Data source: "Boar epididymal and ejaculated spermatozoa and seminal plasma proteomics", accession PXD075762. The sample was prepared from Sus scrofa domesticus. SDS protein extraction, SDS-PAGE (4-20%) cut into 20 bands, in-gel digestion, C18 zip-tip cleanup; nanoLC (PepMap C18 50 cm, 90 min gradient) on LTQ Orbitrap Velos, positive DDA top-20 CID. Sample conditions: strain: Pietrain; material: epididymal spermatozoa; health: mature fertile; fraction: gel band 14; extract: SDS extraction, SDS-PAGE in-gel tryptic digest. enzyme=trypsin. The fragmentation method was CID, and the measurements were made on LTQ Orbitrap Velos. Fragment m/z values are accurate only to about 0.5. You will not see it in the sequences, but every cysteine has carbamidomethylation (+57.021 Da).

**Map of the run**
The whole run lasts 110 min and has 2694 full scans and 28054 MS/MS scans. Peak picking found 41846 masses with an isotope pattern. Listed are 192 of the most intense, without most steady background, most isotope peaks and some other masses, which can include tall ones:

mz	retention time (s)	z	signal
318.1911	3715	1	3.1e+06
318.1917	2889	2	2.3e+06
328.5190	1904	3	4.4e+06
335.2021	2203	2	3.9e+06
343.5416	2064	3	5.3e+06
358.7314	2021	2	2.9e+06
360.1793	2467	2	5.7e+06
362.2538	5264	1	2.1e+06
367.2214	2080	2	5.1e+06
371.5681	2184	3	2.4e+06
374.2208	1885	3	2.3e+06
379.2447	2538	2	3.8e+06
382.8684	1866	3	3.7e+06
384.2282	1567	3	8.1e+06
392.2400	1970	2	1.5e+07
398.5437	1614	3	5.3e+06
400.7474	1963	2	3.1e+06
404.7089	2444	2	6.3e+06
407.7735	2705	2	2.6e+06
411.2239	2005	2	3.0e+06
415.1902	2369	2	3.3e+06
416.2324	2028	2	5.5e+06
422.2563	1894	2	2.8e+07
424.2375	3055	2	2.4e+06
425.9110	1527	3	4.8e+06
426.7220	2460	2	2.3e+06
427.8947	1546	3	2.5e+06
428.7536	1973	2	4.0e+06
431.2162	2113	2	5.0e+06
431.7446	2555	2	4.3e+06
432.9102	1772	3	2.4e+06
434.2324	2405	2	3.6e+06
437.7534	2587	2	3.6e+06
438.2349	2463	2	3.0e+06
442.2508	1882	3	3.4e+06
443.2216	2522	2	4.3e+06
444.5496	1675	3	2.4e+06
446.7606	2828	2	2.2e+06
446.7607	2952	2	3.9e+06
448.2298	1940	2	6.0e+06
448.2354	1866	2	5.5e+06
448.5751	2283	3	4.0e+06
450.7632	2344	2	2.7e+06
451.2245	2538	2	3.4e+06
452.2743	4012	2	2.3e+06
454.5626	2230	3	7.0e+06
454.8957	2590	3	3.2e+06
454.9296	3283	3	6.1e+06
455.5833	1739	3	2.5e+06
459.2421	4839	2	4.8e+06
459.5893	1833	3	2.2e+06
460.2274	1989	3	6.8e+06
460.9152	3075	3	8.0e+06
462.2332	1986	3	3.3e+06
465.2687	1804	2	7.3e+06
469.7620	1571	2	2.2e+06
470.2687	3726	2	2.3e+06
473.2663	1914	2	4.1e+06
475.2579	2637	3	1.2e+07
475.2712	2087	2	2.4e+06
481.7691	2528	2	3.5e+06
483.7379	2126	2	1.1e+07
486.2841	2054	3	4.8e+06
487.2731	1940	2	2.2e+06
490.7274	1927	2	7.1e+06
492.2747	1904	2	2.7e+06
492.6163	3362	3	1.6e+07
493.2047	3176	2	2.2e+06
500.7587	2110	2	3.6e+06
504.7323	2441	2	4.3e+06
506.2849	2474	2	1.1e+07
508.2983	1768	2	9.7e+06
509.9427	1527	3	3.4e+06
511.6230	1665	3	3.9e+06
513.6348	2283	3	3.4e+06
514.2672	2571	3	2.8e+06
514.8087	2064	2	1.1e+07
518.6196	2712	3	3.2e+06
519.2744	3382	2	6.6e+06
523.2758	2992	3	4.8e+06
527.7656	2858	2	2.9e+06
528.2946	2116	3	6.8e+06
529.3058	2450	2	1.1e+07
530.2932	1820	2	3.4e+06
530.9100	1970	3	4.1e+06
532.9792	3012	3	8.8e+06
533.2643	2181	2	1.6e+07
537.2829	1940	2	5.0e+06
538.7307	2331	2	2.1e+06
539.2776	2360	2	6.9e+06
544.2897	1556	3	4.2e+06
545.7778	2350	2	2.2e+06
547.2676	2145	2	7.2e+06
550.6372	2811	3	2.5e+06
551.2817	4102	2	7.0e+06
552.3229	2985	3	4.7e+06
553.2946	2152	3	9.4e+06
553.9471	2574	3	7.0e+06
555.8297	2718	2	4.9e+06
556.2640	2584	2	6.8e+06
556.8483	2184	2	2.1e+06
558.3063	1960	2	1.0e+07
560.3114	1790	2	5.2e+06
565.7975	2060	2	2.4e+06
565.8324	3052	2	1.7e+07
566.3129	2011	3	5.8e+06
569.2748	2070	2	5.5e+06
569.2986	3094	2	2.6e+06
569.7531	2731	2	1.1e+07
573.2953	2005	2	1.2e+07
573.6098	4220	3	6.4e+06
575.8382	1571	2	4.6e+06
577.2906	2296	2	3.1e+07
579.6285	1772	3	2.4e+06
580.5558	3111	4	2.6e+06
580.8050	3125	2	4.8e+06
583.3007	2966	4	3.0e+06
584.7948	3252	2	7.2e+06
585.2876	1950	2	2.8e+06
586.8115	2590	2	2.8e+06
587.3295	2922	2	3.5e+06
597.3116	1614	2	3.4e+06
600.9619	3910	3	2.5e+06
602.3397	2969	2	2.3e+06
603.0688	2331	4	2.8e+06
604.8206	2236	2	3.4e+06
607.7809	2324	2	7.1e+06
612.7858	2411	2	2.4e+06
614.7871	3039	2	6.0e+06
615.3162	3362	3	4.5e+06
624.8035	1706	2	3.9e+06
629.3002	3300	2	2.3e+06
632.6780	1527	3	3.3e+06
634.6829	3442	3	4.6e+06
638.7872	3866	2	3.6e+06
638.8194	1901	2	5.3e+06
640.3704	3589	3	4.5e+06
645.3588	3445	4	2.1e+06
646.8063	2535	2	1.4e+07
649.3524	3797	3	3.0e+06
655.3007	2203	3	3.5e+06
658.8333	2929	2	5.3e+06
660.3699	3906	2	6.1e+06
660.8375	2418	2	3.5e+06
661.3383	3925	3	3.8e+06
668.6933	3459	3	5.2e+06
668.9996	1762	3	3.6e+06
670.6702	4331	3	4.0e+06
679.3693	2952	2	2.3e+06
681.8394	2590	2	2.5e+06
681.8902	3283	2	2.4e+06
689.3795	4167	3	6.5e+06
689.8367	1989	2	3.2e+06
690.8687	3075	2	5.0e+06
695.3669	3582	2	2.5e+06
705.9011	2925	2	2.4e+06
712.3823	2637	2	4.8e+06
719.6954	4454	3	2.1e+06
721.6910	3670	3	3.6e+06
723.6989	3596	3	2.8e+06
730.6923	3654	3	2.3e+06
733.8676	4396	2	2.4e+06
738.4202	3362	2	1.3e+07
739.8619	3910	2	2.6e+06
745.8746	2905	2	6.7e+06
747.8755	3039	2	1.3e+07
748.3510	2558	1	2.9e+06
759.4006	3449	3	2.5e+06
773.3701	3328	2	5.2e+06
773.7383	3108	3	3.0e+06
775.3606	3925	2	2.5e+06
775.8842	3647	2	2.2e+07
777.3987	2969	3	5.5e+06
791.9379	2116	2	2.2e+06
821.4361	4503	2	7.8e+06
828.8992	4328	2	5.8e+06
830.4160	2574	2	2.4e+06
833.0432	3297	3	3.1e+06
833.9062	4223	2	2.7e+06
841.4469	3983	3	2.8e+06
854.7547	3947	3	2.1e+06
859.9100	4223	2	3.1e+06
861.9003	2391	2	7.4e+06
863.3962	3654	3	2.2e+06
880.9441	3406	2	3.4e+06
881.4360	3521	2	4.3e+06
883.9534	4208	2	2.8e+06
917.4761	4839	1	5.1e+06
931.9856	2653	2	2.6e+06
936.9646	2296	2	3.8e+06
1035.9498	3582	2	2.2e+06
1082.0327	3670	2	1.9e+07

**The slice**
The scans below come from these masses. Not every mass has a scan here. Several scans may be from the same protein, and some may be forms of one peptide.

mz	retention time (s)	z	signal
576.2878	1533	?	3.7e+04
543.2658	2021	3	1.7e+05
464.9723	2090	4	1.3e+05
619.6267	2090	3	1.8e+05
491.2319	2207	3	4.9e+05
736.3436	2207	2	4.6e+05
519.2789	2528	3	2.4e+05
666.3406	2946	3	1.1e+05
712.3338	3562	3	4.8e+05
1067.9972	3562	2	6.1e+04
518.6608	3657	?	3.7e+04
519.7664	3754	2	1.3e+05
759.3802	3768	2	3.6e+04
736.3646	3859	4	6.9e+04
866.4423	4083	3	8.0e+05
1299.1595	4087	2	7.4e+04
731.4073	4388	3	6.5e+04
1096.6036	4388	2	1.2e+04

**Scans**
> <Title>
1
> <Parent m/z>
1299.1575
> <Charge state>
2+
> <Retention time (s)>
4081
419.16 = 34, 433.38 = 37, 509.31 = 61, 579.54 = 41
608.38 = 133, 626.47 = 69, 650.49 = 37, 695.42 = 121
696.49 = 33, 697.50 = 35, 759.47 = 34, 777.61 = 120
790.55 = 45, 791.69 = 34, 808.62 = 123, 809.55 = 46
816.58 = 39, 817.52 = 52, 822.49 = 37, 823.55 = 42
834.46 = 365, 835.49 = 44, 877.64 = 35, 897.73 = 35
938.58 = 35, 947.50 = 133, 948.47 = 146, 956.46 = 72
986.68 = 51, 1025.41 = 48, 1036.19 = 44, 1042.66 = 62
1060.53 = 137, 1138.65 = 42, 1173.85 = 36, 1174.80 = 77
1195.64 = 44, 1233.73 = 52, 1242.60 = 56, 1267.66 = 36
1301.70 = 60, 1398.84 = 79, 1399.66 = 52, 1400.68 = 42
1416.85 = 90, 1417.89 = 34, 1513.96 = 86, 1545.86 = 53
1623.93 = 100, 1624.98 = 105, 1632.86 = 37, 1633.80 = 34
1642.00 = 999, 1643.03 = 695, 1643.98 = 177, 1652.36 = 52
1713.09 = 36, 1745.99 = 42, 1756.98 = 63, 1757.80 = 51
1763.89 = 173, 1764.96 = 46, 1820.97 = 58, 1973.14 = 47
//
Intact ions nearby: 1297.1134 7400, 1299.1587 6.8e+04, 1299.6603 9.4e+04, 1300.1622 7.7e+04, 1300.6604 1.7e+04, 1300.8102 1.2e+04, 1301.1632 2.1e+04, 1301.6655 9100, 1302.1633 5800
Rank 1: DFTYVSQDPKDQLLLGPTYATPK
Probability correct: 0.99
Other contenders: none close
Annotation: y7 at 777.61, y8 at 834.46, y9 at 947.50, y10 at 1060.53, y11 at 1173.85, y12 at 1301.70, y13 at 1416.85, y15 at 1642.00, y16 at 1756.98, y18++ at 986.68, y19++ at 1036.19, b5 at 626.47, b8 at 956.46, b15 at 1763.89, b16 at 1820.97, y7-H2O at 759.47, y10-H2O at 1042.66, y13-H2O at 1398.84, y15-H2O at 1623.93, b4-H2O at 509.31, b5-H2O at 608.38, b6-H2O at 695.42, b7-H2O at 823.55, b8-H2O at 938.58, b14-H2O at 1632.86, b15-H2O at 1745.99, a9 at 1025.41, b6-H2O iso1 at 696.49, y8 iso1 at 835.49, y13-H2O iso1 at 1399.66, y13 iso1 at 1417.89, y15 iso1 at 1643.03, y16 iso1 at 1757.80, b15 iso1 at 1764.96

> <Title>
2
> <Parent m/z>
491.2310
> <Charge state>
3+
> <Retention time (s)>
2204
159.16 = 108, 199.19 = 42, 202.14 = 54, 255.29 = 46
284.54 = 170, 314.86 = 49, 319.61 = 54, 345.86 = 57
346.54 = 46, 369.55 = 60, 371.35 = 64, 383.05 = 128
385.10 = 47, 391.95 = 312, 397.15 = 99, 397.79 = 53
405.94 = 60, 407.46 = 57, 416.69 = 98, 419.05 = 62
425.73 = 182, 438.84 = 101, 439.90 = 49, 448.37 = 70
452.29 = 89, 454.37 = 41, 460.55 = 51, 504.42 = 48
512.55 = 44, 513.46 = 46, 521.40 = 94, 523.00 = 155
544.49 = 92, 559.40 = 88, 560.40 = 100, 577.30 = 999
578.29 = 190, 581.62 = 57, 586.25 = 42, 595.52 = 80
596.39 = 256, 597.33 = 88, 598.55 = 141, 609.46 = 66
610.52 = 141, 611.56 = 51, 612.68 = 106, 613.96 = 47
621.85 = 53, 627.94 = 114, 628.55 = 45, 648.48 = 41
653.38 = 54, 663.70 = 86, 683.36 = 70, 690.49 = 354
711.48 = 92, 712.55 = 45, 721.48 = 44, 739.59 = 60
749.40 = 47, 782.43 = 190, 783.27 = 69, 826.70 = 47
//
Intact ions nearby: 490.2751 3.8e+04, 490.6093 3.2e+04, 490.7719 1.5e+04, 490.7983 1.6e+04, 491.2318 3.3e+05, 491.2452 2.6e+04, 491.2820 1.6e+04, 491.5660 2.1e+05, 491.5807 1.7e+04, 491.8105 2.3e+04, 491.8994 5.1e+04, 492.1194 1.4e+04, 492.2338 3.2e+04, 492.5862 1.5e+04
Rank 1: HSAEGNWIEEATK
Probability correct: 0.99
Other contenders: none close
Annotation: y5 at 577.30, y6 at 690.49, y6++ at 345.86, y7++ at 438.84, b6 at 596.39, b7 at 782.43, b7++ at 391.95, b11++ at 612.68, b12++ at 663.70, y5-H2O at 559.40, y5-NH3 at 560.40, immonium W at 159.16, y5 iso1 at 578.29, b6 iso1 at 597.33, b7 iso1 at 783.27

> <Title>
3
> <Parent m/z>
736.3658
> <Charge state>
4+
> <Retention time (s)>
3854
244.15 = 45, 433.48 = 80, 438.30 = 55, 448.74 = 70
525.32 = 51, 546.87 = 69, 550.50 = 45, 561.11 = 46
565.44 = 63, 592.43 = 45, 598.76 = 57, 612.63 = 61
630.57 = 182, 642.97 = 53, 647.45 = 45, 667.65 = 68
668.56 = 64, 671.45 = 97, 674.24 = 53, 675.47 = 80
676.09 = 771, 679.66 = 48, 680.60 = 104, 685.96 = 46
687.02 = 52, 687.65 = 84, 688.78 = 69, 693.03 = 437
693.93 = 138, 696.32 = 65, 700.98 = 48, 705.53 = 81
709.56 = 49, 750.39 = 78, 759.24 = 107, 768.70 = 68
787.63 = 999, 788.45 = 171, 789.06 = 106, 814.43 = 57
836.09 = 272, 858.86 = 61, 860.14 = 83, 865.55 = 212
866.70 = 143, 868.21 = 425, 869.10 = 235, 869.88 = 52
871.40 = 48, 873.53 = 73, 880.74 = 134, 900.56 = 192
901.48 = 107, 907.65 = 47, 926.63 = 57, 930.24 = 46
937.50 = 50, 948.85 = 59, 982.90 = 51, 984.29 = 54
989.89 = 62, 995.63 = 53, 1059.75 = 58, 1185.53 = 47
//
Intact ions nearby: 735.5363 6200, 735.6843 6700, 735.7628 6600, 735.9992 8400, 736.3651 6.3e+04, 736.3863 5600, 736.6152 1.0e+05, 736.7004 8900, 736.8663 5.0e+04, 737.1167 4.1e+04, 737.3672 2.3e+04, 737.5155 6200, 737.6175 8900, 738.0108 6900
Rank 1: VGSPPLEKFNNWGGSLSLGHPFGATGCR
Probability correct: 0.99
Other contenders: none close
Annotation: y8 at 865.55, y12++ at 630.57, y15++ at 759.24, y16++ at 787.63, y17++ at 880.74, y23+++ at 836.09, y24+++ at 868.21, y25+++ at 900.56, b3 at 244.15, b5 at 438.30, b7 at 680.60, b11++ at 592.43, y8 iso1 at 866.70

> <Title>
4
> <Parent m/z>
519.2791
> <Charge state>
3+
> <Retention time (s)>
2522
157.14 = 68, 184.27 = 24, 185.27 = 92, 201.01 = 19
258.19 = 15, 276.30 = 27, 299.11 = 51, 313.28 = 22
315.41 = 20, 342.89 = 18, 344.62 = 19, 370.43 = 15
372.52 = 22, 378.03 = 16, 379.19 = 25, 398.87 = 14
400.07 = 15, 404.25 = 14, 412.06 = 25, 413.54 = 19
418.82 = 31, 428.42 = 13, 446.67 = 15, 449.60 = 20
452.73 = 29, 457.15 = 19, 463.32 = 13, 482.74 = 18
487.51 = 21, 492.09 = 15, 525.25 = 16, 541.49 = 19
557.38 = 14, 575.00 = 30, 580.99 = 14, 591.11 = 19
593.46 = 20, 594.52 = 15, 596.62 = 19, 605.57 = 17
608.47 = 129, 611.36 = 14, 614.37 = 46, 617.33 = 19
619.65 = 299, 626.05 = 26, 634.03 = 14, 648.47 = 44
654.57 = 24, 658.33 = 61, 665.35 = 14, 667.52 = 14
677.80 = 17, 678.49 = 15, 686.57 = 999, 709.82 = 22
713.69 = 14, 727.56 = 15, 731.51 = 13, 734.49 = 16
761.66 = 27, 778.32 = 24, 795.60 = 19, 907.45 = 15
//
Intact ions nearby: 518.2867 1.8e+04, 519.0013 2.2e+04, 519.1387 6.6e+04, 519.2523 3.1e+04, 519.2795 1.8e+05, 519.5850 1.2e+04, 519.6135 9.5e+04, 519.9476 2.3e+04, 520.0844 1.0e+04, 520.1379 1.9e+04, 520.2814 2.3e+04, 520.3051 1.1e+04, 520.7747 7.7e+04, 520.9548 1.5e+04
Rank 1: ALKLVSDSLSEHEK
Probability correct: 0.25
Other contenders: LPRWM(ox)AGSVHKEK isolated at M+1 [0.10]; other [0.65]
Annotation under the best match: y2 at 276.30, y5++ at 315.41, y12++ at 686.57, b2 at 185.27, b3 at 313.28

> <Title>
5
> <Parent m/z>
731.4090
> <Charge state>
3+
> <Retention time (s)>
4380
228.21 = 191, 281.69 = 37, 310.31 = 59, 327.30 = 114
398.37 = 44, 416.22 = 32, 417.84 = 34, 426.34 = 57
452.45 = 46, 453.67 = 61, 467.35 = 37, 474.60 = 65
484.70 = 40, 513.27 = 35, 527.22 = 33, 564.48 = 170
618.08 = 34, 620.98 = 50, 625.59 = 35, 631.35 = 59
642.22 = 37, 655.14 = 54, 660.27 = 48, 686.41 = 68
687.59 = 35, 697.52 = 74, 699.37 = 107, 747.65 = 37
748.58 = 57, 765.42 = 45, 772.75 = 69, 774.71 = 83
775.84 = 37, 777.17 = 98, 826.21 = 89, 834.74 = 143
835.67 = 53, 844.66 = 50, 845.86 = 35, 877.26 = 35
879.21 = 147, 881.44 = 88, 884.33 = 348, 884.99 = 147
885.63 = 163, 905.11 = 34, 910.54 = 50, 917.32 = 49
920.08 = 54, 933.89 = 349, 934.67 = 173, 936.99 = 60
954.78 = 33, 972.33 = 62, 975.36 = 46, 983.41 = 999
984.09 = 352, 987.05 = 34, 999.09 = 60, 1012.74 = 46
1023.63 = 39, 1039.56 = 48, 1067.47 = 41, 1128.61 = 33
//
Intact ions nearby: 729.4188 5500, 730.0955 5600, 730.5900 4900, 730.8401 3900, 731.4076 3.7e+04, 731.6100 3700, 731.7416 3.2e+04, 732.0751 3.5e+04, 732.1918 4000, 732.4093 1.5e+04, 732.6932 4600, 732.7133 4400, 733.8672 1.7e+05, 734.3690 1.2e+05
Rank 1: NIVVVDGVRIPFLQSGTSYK
Probability correct: 0.99
Other contenders: none close
Annotation: y10++ at 564.48, y11++ at 620.98, y12++ at 699.37, y13++ at 748.58, y14++ at 777.17, y15++ at 834.74, y16++ at 884.33, y17++ at 933.89, y18++ at 983.41, b2 at 228.21, b3 at 327.30, b4 at 426.34, b7 at 697.52, b19++ at 1023.63

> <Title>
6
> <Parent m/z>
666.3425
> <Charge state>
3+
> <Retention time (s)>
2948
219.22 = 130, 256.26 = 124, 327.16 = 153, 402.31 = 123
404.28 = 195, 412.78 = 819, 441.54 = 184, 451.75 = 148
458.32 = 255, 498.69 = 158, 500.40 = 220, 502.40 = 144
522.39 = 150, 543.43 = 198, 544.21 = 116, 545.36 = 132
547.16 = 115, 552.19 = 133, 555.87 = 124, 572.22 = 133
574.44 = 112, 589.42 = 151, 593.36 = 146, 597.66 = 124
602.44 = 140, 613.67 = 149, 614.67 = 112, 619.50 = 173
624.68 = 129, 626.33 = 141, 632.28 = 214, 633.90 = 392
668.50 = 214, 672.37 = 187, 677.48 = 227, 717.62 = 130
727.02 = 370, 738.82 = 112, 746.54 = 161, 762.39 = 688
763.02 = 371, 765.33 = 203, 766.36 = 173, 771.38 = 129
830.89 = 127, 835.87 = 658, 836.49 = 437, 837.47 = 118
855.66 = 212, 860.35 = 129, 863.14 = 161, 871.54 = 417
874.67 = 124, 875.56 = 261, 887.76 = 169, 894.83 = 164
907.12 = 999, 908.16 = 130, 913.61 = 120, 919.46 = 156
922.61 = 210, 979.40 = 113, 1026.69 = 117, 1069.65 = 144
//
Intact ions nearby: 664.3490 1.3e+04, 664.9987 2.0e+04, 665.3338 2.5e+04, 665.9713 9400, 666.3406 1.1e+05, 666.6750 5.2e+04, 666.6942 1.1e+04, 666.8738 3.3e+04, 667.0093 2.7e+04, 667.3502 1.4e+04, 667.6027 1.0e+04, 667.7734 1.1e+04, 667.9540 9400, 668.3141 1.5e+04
Rank 1: LAAAFAVSRSEQDEYALR
Probability correct: 0.99
Other contenders: none close
Annotation: y4 at 522.39, y9++ at 555.87, y10++ at 633.90, y11++ at 677.48, y12++ at 727.02, y13++ at 762.39, y14++ at 835.87, y15++ at 871.54, y16++ at 907.12, b3 at 256.26, b4 at 327.16, b6 at 545.36, b16++ at 855.66, b7-H2O at 626.33

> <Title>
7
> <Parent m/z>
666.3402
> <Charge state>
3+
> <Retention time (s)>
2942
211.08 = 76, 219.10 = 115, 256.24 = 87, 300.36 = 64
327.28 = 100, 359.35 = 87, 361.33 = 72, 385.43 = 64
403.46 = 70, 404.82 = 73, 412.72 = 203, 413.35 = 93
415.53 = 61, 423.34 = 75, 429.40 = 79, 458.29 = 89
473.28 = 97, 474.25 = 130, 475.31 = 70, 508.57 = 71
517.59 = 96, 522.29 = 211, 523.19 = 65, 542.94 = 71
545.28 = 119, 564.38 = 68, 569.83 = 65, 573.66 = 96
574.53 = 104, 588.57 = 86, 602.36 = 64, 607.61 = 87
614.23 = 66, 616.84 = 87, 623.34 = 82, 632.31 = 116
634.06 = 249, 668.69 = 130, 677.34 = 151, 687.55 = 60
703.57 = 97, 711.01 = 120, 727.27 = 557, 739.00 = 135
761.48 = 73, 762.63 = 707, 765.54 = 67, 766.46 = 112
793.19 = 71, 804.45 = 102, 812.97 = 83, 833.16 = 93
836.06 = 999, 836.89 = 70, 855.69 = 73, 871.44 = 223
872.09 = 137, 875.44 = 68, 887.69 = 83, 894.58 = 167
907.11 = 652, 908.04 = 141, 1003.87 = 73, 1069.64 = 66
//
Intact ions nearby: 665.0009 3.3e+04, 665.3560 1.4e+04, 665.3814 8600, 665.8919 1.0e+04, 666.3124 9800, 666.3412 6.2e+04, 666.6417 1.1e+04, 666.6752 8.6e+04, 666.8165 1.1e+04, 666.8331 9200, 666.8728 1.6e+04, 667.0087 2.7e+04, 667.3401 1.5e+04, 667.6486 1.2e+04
Same precursor as scan 6 and at about the same time. The peaks in common include scan 6's y4, y10++, y11++, y12++, y13++, y14++, y15++ and y16++.
Rank 1: LAAAFAVSRSEQDEYALR
Probability correct: 0.99
Other contenders: none close
Annotation: y3 at 359.35, y4 at 522.29, y6 at 766.46, y7 at 894.58, y10++ at 634.06, y11++ at 677.34, y12++ at 727.27, y13++ at 762.63, y14++ at 836.06, y15++ at 871.44, y16++ at 907.11, b3 at 256.24, b4 at 327.28, b5 at 474.25, b6 at 545.28, b9 at 887.69, b16++ at 855.69, y4 iso1 at 523.19

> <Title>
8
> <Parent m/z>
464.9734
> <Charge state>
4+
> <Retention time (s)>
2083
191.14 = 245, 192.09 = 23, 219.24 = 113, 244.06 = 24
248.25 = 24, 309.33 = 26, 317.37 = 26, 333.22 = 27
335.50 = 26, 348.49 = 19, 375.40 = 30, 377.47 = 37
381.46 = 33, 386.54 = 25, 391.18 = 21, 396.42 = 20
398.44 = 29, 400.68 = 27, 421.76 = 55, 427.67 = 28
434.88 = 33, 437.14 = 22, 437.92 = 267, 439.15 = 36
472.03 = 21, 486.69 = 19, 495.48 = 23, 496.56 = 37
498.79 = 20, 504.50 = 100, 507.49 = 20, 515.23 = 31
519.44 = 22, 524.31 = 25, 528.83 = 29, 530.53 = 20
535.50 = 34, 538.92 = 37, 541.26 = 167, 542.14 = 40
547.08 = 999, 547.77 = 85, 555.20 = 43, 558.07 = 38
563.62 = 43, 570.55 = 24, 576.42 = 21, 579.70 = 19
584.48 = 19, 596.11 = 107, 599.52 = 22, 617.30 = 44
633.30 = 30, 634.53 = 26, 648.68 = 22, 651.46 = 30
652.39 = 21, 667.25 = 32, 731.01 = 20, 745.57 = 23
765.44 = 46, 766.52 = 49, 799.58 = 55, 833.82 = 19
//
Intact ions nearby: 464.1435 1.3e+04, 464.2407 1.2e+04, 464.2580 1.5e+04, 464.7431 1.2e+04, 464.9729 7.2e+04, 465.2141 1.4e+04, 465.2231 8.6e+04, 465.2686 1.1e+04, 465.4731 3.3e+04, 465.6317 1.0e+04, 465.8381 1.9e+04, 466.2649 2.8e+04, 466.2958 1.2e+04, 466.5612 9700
Rank 1: AFQDRYSDLGAHYSAR
Probability correct: 0.99
Other contenders: none close
Annotation: y3 at 333.22, y5 at 633.30, y8++ at 437.92, y13+++ at 504.50, y14+++ at 547.08, y15+++ at 596.11, b2 at 219.24, a2 at 191.14, y14-H2O+++ or y14-NH3+++ at 541.26

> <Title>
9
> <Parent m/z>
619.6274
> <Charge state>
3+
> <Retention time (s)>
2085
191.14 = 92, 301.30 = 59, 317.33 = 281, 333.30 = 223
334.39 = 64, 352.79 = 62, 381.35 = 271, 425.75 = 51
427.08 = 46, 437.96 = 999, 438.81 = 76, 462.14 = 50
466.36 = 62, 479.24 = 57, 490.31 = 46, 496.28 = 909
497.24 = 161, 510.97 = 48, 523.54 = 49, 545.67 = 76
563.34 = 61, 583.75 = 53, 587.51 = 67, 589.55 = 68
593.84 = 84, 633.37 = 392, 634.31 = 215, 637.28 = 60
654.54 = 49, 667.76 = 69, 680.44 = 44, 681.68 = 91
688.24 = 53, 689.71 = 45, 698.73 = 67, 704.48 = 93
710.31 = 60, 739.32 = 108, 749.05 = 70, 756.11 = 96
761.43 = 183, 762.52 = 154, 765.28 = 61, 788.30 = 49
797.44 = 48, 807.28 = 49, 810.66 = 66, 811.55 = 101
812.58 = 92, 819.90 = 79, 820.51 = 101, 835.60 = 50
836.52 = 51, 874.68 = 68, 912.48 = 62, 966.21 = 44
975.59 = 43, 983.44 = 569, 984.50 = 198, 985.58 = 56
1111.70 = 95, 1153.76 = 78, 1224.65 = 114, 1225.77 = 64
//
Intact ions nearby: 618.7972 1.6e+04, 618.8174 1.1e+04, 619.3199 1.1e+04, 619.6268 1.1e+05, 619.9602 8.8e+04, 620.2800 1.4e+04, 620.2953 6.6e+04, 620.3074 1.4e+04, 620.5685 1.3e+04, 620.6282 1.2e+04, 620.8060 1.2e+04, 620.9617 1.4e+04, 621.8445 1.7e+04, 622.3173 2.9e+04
Same neutral mass as scan 8, at another charge and at about the same time. Shared peaks include scan 8's y3, y5 and y8++.
Rank 1: AFQDRYSDLGAHYSAR
Probability correct: 0.99
Other contenders: none close
Annotation: y3 at 333.30, y4 at 496.28, y5 at 633.37, y5++ at 317.33, y6 at 704.48, y6++ at 352.79, y7 at 761.43, y7++ at 381.35, y8++ at 437.96, y13++ at 756.11, y14++ at 819.90, b4 at 462.14, b8 at 983.44, b11 at 1224.65, b12++ at 681.68, b14-H2O++ at 797.44, a2 at 191.14, y4 iso1 at 497.24, y5 iso1 at 634.31, b8 iso1 at 984.50, b11 iso1 at 1225.77

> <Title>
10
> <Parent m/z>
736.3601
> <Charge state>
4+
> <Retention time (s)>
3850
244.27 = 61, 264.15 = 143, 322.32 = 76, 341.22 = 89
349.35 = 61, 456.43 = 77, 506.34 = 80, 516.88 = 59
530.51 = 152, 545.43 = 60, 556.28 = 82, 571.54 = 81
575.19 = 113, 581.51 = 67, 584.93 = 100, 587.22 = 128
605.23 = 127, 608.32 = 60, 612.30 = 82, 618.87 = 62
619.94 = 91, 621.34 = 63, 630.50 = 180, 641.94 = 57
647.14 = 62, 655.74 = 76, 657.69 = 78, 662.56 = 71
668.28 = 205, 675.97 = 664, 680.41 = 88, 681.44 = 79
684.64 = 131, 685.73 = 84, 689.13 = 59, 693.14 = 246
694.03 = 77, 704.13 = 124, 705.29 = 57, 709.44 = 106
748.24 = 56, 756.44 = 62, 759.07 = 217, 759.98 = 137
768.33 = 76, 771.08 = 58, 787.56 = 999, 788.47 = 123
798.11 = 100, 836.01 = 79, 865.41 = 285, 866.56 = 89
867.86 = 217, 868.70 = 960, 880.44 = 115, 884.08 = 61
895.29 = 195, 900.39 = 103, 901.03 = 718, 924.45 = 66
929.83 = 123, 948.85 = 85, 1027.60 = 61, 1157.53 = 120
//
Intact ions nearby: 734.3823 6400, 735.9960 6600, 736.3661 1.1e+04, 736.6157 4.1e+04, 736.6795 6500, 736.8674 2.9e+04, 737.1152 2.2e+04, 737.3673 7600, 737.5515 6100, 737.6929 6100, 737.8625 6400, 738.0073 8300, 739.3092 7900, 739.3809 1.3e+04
Same precursor as scan 3 and at about the same time. Shared peaks include scan 3's b3, b7, y8, y12++, y15++, y16++ and y17++.
Rank 1: VGSPPLEKFNNWGGSLSLGHPFGATGCR
Probability correct: 0.90
Other contenders: none close
Annotation: y6 at 621.34, y7 at 768.33, y8 at 865.41, y10++ at 530.51, y12++ at 630.50, y15++ at 759.07, y15+++ at 506.34, y16++ at 787.56, y17++ at 880.44, y22+++ at 798.11, y26+++ at 929.83, y27+++ at 948.85, b3 at 244.27, b4 at 341.22, b7 at 680.41, y8 iso1 at 866.56

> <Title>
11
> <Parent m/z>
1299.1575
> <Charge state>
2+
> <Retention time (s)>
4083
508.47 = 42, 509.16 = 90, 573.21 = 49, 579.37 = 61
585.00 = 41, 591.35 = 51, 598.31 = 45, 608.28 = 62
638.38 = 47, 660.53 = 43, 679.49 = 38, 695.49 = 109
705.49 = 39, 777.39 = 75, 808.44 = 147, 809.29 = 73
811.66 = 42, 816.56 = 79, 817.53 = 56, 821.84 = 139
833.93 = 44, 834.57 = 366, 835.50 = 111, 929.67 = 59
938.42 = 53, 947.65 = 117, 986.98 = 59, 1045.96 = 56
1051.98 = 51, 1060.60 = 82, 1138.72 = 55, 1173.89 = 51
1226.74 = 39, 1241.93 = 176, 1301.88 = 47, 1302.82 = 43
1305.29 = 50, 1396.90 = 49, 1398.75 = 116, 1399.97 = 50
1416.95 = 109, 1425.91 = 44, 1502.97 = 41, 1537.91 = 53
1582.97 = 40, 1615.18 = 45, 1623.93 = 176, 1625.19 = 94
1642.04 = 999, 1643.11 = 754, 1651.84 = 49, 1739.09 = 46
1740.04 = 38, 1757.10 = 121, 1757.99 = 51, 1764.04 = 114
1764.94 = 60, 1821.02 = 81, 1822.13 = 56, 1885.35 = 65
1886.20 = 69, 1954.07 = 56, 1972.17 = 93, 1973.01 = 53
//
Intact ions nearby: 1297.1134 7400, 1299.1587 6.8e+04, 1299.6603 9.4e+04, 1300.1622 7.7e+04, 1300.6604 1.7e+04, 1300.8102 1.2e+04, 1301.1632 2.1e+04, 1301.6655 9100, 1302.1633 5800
The same precursor as scan 1 and at about the same time. Shared peaks include that scan's y8, y9, y10, y11, y12, y13, y15 and y16.
Rank 1: DFTYVSQDPKDQLLLGPTYATPK
Probability correct: 0.99
Other contenders: none close
Annotation: y5 at 579.37, y7 at 777.39, y8 at 834.57, y9 at 947.65, y10 at 1060.60, y11 at 1173.89, y12 at 1301.88, y13 at 1416.95, y15 at 1642.04, y15++ at 821.84, y16 at 1757.10, y18 at 1972.17, y22++ at 1241.93, b13 at 1537.91, b15 at 1764.04, b16 at 1821.02, y8-H2O at 816.56, y9-H2O at 929.67, y15-H2O at 1623.93, y16-H2O at 1739.09, y18-H2O at 1954.07, b5-H2O at 608.28, b6-H2O at 695.49, b8-H2O at 938.42, a5 at 598.31, y8 iso1 at 835.50, y12 iso1 at 1302.82, y15 iso1 at 1643.11, y16 iso1 at 1757.99, b15 iso1 at 1764.94, b16 iso1 at 1822.13, y18 iso1 at 1973.01

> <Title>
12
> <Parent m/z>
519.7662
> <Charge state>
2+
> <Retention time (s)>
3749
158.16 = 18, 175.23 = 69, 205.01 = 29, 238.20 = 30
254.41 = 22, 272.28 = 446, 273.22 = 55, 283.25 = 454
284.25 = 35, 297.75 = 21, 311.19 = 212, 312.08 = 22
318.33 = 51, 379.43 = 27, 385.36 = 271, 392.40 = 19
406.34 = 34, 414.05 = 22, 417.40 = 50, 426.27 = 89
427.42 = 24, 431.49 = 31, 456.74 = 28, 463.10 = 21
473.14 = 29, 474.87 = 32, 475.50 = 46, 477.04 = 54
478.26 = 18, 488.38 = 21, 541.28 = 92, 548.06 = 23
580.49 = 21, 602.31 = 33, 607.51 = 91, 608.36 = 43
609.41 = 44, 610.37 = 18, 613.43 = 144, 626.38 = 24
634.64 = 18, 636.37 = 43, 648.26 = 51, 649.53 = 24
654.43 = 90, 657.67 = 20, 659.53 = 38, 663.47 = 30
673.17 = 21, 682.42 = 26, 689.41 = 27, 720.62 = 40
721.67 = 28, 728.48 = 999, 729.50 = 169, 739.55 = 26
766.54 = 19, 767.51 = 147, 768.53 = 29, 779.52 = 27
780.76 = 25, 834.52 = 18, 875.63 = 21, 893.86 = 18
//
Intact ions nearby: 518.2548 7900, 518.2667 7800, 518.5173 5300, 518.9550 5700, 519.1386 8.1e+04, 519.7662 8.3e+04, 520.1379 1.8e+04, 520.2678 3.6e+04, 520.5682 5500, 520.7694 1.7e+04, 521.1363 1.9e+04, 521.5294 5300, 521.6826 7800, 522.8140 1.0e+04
Rank 1: YFDDLIPR
Probability correct: 0.99
Other contenders: none close
Annotation: y1 at 175.23, y2 at 272.28, y3 at 385.36, y5 at 613.43, y6 at 728.48, y7 at 875.63, b2 at 311.19, b3 at 426.27, b4 at 541.28, b5 at 654.43, b6 at 767.51, y1-NH3 at 158.16, b5-H2O at 636.37, a2 at 283.25, a5 at 626.38, b3 iso1 at 427.42, y6 iso1 at 729.50, b6 iso1 at 768.53

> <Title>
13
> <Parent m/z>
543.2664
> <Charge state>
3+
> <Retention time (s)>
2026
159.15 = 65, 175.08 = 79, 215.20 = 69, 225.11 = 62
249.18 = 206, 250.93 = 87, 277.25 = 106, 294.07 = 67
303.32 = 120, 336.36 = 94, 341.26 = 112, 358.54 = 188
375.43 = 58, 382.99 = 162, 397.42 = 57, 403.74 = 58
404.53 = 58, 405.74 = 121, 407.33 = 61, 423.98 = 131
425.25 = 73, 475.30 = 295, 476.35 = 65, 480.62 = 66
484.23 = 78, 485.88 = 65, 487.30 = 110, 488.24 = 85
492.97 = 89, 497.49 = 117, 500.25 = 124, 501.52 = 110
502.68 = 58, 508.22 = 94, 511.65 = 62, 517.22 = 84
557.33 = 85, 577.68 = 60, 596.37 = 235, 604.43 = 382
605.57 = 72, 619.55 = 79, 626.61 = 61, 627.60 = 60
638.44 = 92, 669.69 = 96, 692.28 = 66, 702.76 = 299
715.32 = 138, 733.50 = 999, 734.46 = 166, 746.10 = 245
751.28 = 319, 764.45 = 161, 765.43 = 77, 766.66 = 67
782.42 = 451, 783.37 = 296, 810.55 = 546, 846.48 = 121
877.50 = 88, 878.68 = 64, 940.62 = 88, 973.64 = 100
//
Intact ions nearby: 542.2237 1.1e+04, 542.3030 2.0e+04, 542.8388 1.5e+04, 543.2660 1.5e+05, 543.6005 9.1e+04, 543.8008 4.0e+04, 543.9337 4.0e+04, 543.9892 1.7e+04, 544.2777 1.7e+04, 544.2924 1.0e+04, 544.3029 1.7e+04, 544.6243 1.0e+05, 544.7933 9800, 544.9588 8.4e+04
Relative to scan 2, this peptide measures about 156.11 Da heavier. Recurring here: that scan's b6 and b7. Shifted by that mass, divided by the ion's charge: scan 2's y5 to 733.50 (y6 here), y6 to 846.48 (y7 here), y6++ to 423.98 (y7++ here), y7++ to 517.22 (y8++ here).
Rank 1: HSAEGNWIEEATKR
Probability correct: 0.99
Other contenders: none close
Annotation: y1 at 175.08, y2 at 303.32, y4 at 475.30, y5 at 604.43, y6 at 733.50, y7 at 846.48, y7++ at 423.98, y8++ at 517.22, y12++ at 702.76, y13++ at 746.10, b2 at 225.11, b4 at 425.25, b6 at 596.37, b7 at 782.42, b4-H2O at 407.33, b7-H2O at 764.45, b8-H2O at 877.50, b7-H2O++ or y9+++ at 382.99, immonium W at 159.15, y4 iso1 at 476.35, y5 iso1 at 605.57, y6 iso1 at 734.46, b7 iso1 at 783.37, b8-H2O iso1 at 878.68

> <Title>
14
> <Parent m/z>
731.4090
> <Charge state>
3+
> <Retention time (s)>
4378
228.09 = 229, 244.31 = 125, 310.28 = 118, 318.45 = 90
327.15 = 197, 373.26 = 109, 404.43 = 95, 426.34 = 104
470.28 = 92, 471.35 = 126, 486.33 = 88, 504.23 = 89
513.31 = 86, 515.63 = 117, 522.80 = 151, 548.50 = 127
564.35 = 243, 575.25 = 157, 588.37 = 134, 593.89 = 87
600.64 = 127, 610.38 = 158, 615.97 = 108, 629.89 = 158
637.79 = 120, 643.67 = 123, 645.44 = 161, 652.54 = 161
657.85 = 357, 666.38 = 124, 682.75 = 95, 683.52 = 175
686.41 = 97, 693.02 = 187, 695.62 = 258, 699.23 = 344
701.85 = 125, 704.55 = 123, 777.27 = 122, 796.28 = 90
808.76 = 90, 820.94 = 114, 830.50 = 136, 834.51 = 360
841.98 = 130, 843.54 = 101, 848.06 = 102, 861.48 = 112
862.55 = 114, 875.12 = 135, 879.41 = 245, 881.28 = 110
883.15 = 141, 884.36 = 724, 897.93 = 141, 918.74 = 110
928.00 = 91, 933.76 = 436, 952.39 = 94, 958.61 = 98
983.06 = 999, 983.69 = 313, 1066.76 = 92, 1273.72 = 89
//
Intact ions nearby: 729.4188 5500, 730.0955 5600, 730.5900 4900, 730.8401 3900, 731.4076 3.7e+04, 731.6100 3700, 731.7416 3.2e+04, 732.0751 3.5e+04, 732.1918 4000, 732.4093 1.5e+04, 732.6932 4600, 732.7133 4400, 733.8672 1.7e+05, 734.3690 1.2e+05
The same precursor as scan 5 and at about the same time. Shared peaks include scan 5's b4, y10++, y12++, y14++, y15++, y16++, y17++ and y18++.
Rank 1: NIVVVDGVRIPFLQSGTSYK
Probability correct: 0.98
Other contenders: none close
Annotation: y2 at 310.28, y10++ at 564.35, y12++ at 699.23, y14++ at 777.27, y15++ at 834.51, y16++ at 884.36, y17++ at 933.76, y18++ at 983.06, b2 at 228.09, b3 at 327.15, b4 at 426.34, b8 at 796.28, b9 at 952.39, b16++ at 848.06

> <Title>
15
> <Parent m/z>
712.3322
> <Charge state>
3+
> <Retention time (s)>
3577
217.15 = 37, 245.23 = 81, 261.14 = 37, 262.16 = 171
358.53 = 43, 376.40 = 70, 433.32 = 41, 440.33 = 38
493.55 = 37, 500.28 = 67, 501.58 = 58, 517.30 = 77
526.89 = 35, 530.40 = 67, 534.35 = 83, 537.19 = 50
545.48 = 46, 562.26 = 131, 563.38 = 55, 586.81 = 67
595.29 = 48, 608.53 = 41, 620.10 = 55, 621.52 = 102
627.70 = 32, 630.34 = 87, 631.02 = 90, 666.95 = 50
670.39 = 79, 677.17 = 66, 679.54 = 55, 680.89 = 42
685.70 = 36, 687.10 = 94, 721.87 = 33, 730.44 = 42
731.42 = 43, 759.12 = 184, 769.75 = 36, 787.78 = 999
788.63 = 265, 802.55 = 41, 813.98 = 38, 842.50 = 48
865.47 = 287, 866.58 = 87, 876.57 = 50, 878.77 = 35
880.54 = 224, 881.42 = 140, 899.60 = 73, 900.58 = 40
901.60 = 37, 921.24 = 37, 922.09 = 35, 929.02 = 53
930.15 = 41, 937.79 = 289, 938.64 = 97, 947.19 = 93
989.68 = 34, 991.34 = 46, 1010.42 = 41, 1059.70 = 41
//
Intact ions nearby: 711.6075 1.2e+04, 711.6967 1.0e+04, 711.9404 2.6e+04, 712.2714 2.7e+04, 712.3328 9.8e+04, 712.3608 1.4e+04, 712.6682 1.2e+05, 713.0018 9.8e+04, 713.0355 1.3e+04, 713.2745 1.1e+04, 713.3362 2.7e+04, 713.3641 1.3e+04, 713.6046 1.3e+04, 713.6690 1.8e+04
Relative to scan 10, the neutral mass is about 807.44 Da lighter. Shared peaks include scan 10's y8, y12++, y15++, y16++ and y17++.
Rank 1: FNNWGGSLSLGHPFGATGCR
Probability correct: 0.99
Other contenders: none close
Annotation: y8 at 865.47, y11++ at 586.81, y12++ at 630.34, y13++ at 687.10, y14++ at 730.44, y15++ at 759.12, y16++ at 787.78, y17++ at 880.54, y18++ at 937.79, b2 at 262.16, b4 at 562.26, b8 at 876.57, b2-NH3 at 245.23, a4 at 534.35, y12-H2O++ or y6 at 621.52, b4 iso1 at 563.38, y8 iso1 at 866.58

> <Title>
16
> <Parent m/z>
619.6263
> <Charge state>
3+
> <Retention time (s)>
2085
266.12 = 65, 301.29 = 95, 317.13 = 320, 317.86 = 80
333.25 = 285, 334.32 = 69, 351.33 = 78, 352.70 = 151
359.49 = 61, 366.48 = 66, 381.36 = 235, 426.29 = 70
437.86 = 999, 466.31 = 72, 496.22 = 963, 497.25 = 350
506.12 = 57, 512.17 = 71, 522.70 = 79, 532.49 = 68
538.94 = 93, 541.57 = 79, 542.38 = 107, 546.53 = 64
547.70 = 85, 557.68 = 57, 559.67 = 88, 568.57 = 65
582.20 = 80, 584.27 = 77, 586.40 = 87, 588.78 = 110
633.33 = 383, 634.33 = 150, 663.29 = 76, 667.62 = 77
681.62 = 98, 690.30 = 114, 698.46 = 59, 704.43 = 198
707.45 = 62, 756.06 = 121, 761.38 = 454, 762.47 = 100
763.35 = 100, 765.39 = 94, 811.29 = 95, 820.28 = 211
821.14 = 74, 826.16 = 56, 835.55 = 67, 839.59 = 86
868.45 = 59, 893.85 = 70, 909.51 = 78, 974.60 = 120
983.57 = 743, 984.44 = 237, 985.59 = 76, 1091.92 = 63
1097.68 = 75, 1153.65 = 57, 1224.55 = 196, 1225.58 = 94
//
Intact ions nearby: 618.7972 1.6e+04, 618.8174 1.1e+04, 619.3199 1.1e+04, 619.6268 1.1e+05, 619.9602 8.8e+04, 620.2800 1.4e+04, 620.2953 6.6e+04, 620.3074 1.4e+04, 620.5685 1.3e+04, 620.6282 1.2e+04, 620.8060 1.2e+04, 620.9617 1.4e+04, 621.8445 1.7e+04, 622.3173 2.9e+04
Same precursor as scan 9 and at about the same time. Recurring here: scan 9's y5++, y6, y6++, y7, y7++, y8++, y13++ and y14++.
Rank 1: AFQDRYSDLGAHYSAR
Probability correct: 0.99
Other contenders: none close
Annotation: y3 at 333.25, y4 at 496.22, y5 at 633.33, y5++ at 317.13, y6 at 704.43, y6++ at 352.70, y7 at 761.38, y7++ at 381.36, y8++ at 437.86, y10++ at 538.94, y12++ at 698.46, y13++ at 756.06, y14++ at 820.28, b7 at 868.45, b8 at 983.57, b10 at 1153.65, b11 at 1224.55, b12++ at 681.62, y4 iso1 at 497.25, y5 iso1 at 634.33, y7 iso1 at 762.47, b8 iso1 at 984.44, b11 iso1 at 1225.58

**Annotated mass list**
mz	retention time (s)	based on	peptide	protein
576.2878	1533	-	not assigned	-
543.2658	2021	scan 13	HSAEGNWIEEATKR	DNAL1
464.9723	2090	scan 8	AFQDRYSDLGAHYSAR	NADH dehydrogenase [ubiquinone] 1 beta subcomplex subunit 10 (A0A8D0R7A9)
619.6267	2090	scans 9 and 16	AFQDRYSDLGAHYSAR	NADH dehydrogenase [ubiquinone] 1 beta subcomplex subunit 10 (A0A8D0R7A9)
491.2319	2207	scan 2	HSAEGNWIEEATK	DNAL1
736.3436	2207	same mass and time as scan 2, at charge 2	HSAEGNWIEEATK	DNAL1
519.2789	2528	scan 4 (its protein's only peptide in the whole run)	ALKLVSDSLSEHEK (only a guess)	ZFR, if the peptide is right (rests on one peptide)
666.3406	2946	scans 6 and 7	LAAAFAVSRSEQDEYALR	HADHB
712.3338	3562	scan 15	FNNWGGSLSLGHPFGATGCR	HADHB
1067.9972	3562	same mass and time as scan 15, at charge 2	FNNWGGSLSLGHPFGATGCR	HADHB
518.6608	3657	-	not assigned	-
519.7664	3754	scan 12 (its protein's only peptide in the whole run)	YFDDLIPR	Uncharacterized protein (I3LVS2) (rests on one peptide)
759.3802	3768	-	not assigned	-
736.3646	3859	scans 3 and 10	VGSPPLEKFNNWGGSLSLGHPFGATGCR	HADHB
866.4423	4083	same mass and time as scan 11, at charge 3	DFTYVSQDPKDQLLLGPTYATPK	HADHB
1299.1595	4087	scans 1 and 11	DFTYVSQDPKDQLLLGPTYATPK	HADHB
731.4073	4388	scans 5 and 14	NIVVVDGVRIPFLQSGTSYK	HADHB
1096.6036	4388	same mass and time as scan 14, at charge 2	NIVVVDGVRIPFLQSGTSYK	HADHB

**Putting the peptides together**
- Scans 1, 3, 5, 6, 7, 10, 11, 14 and 15: 5 peptides of Trifunctional enzyme subunit beta, mitochondrial (HADHB, A0A8D1Q0S6). These scans cover residues 37-56, 214-231, 323-345 and 393-420 of its 458 residues.
- Scans 2 and 13: 2 peptides of Dynein axonemal light chain 1 (DNAL1, A0A8D1DST7). These scans cover residues 186-199 of its 220 residues.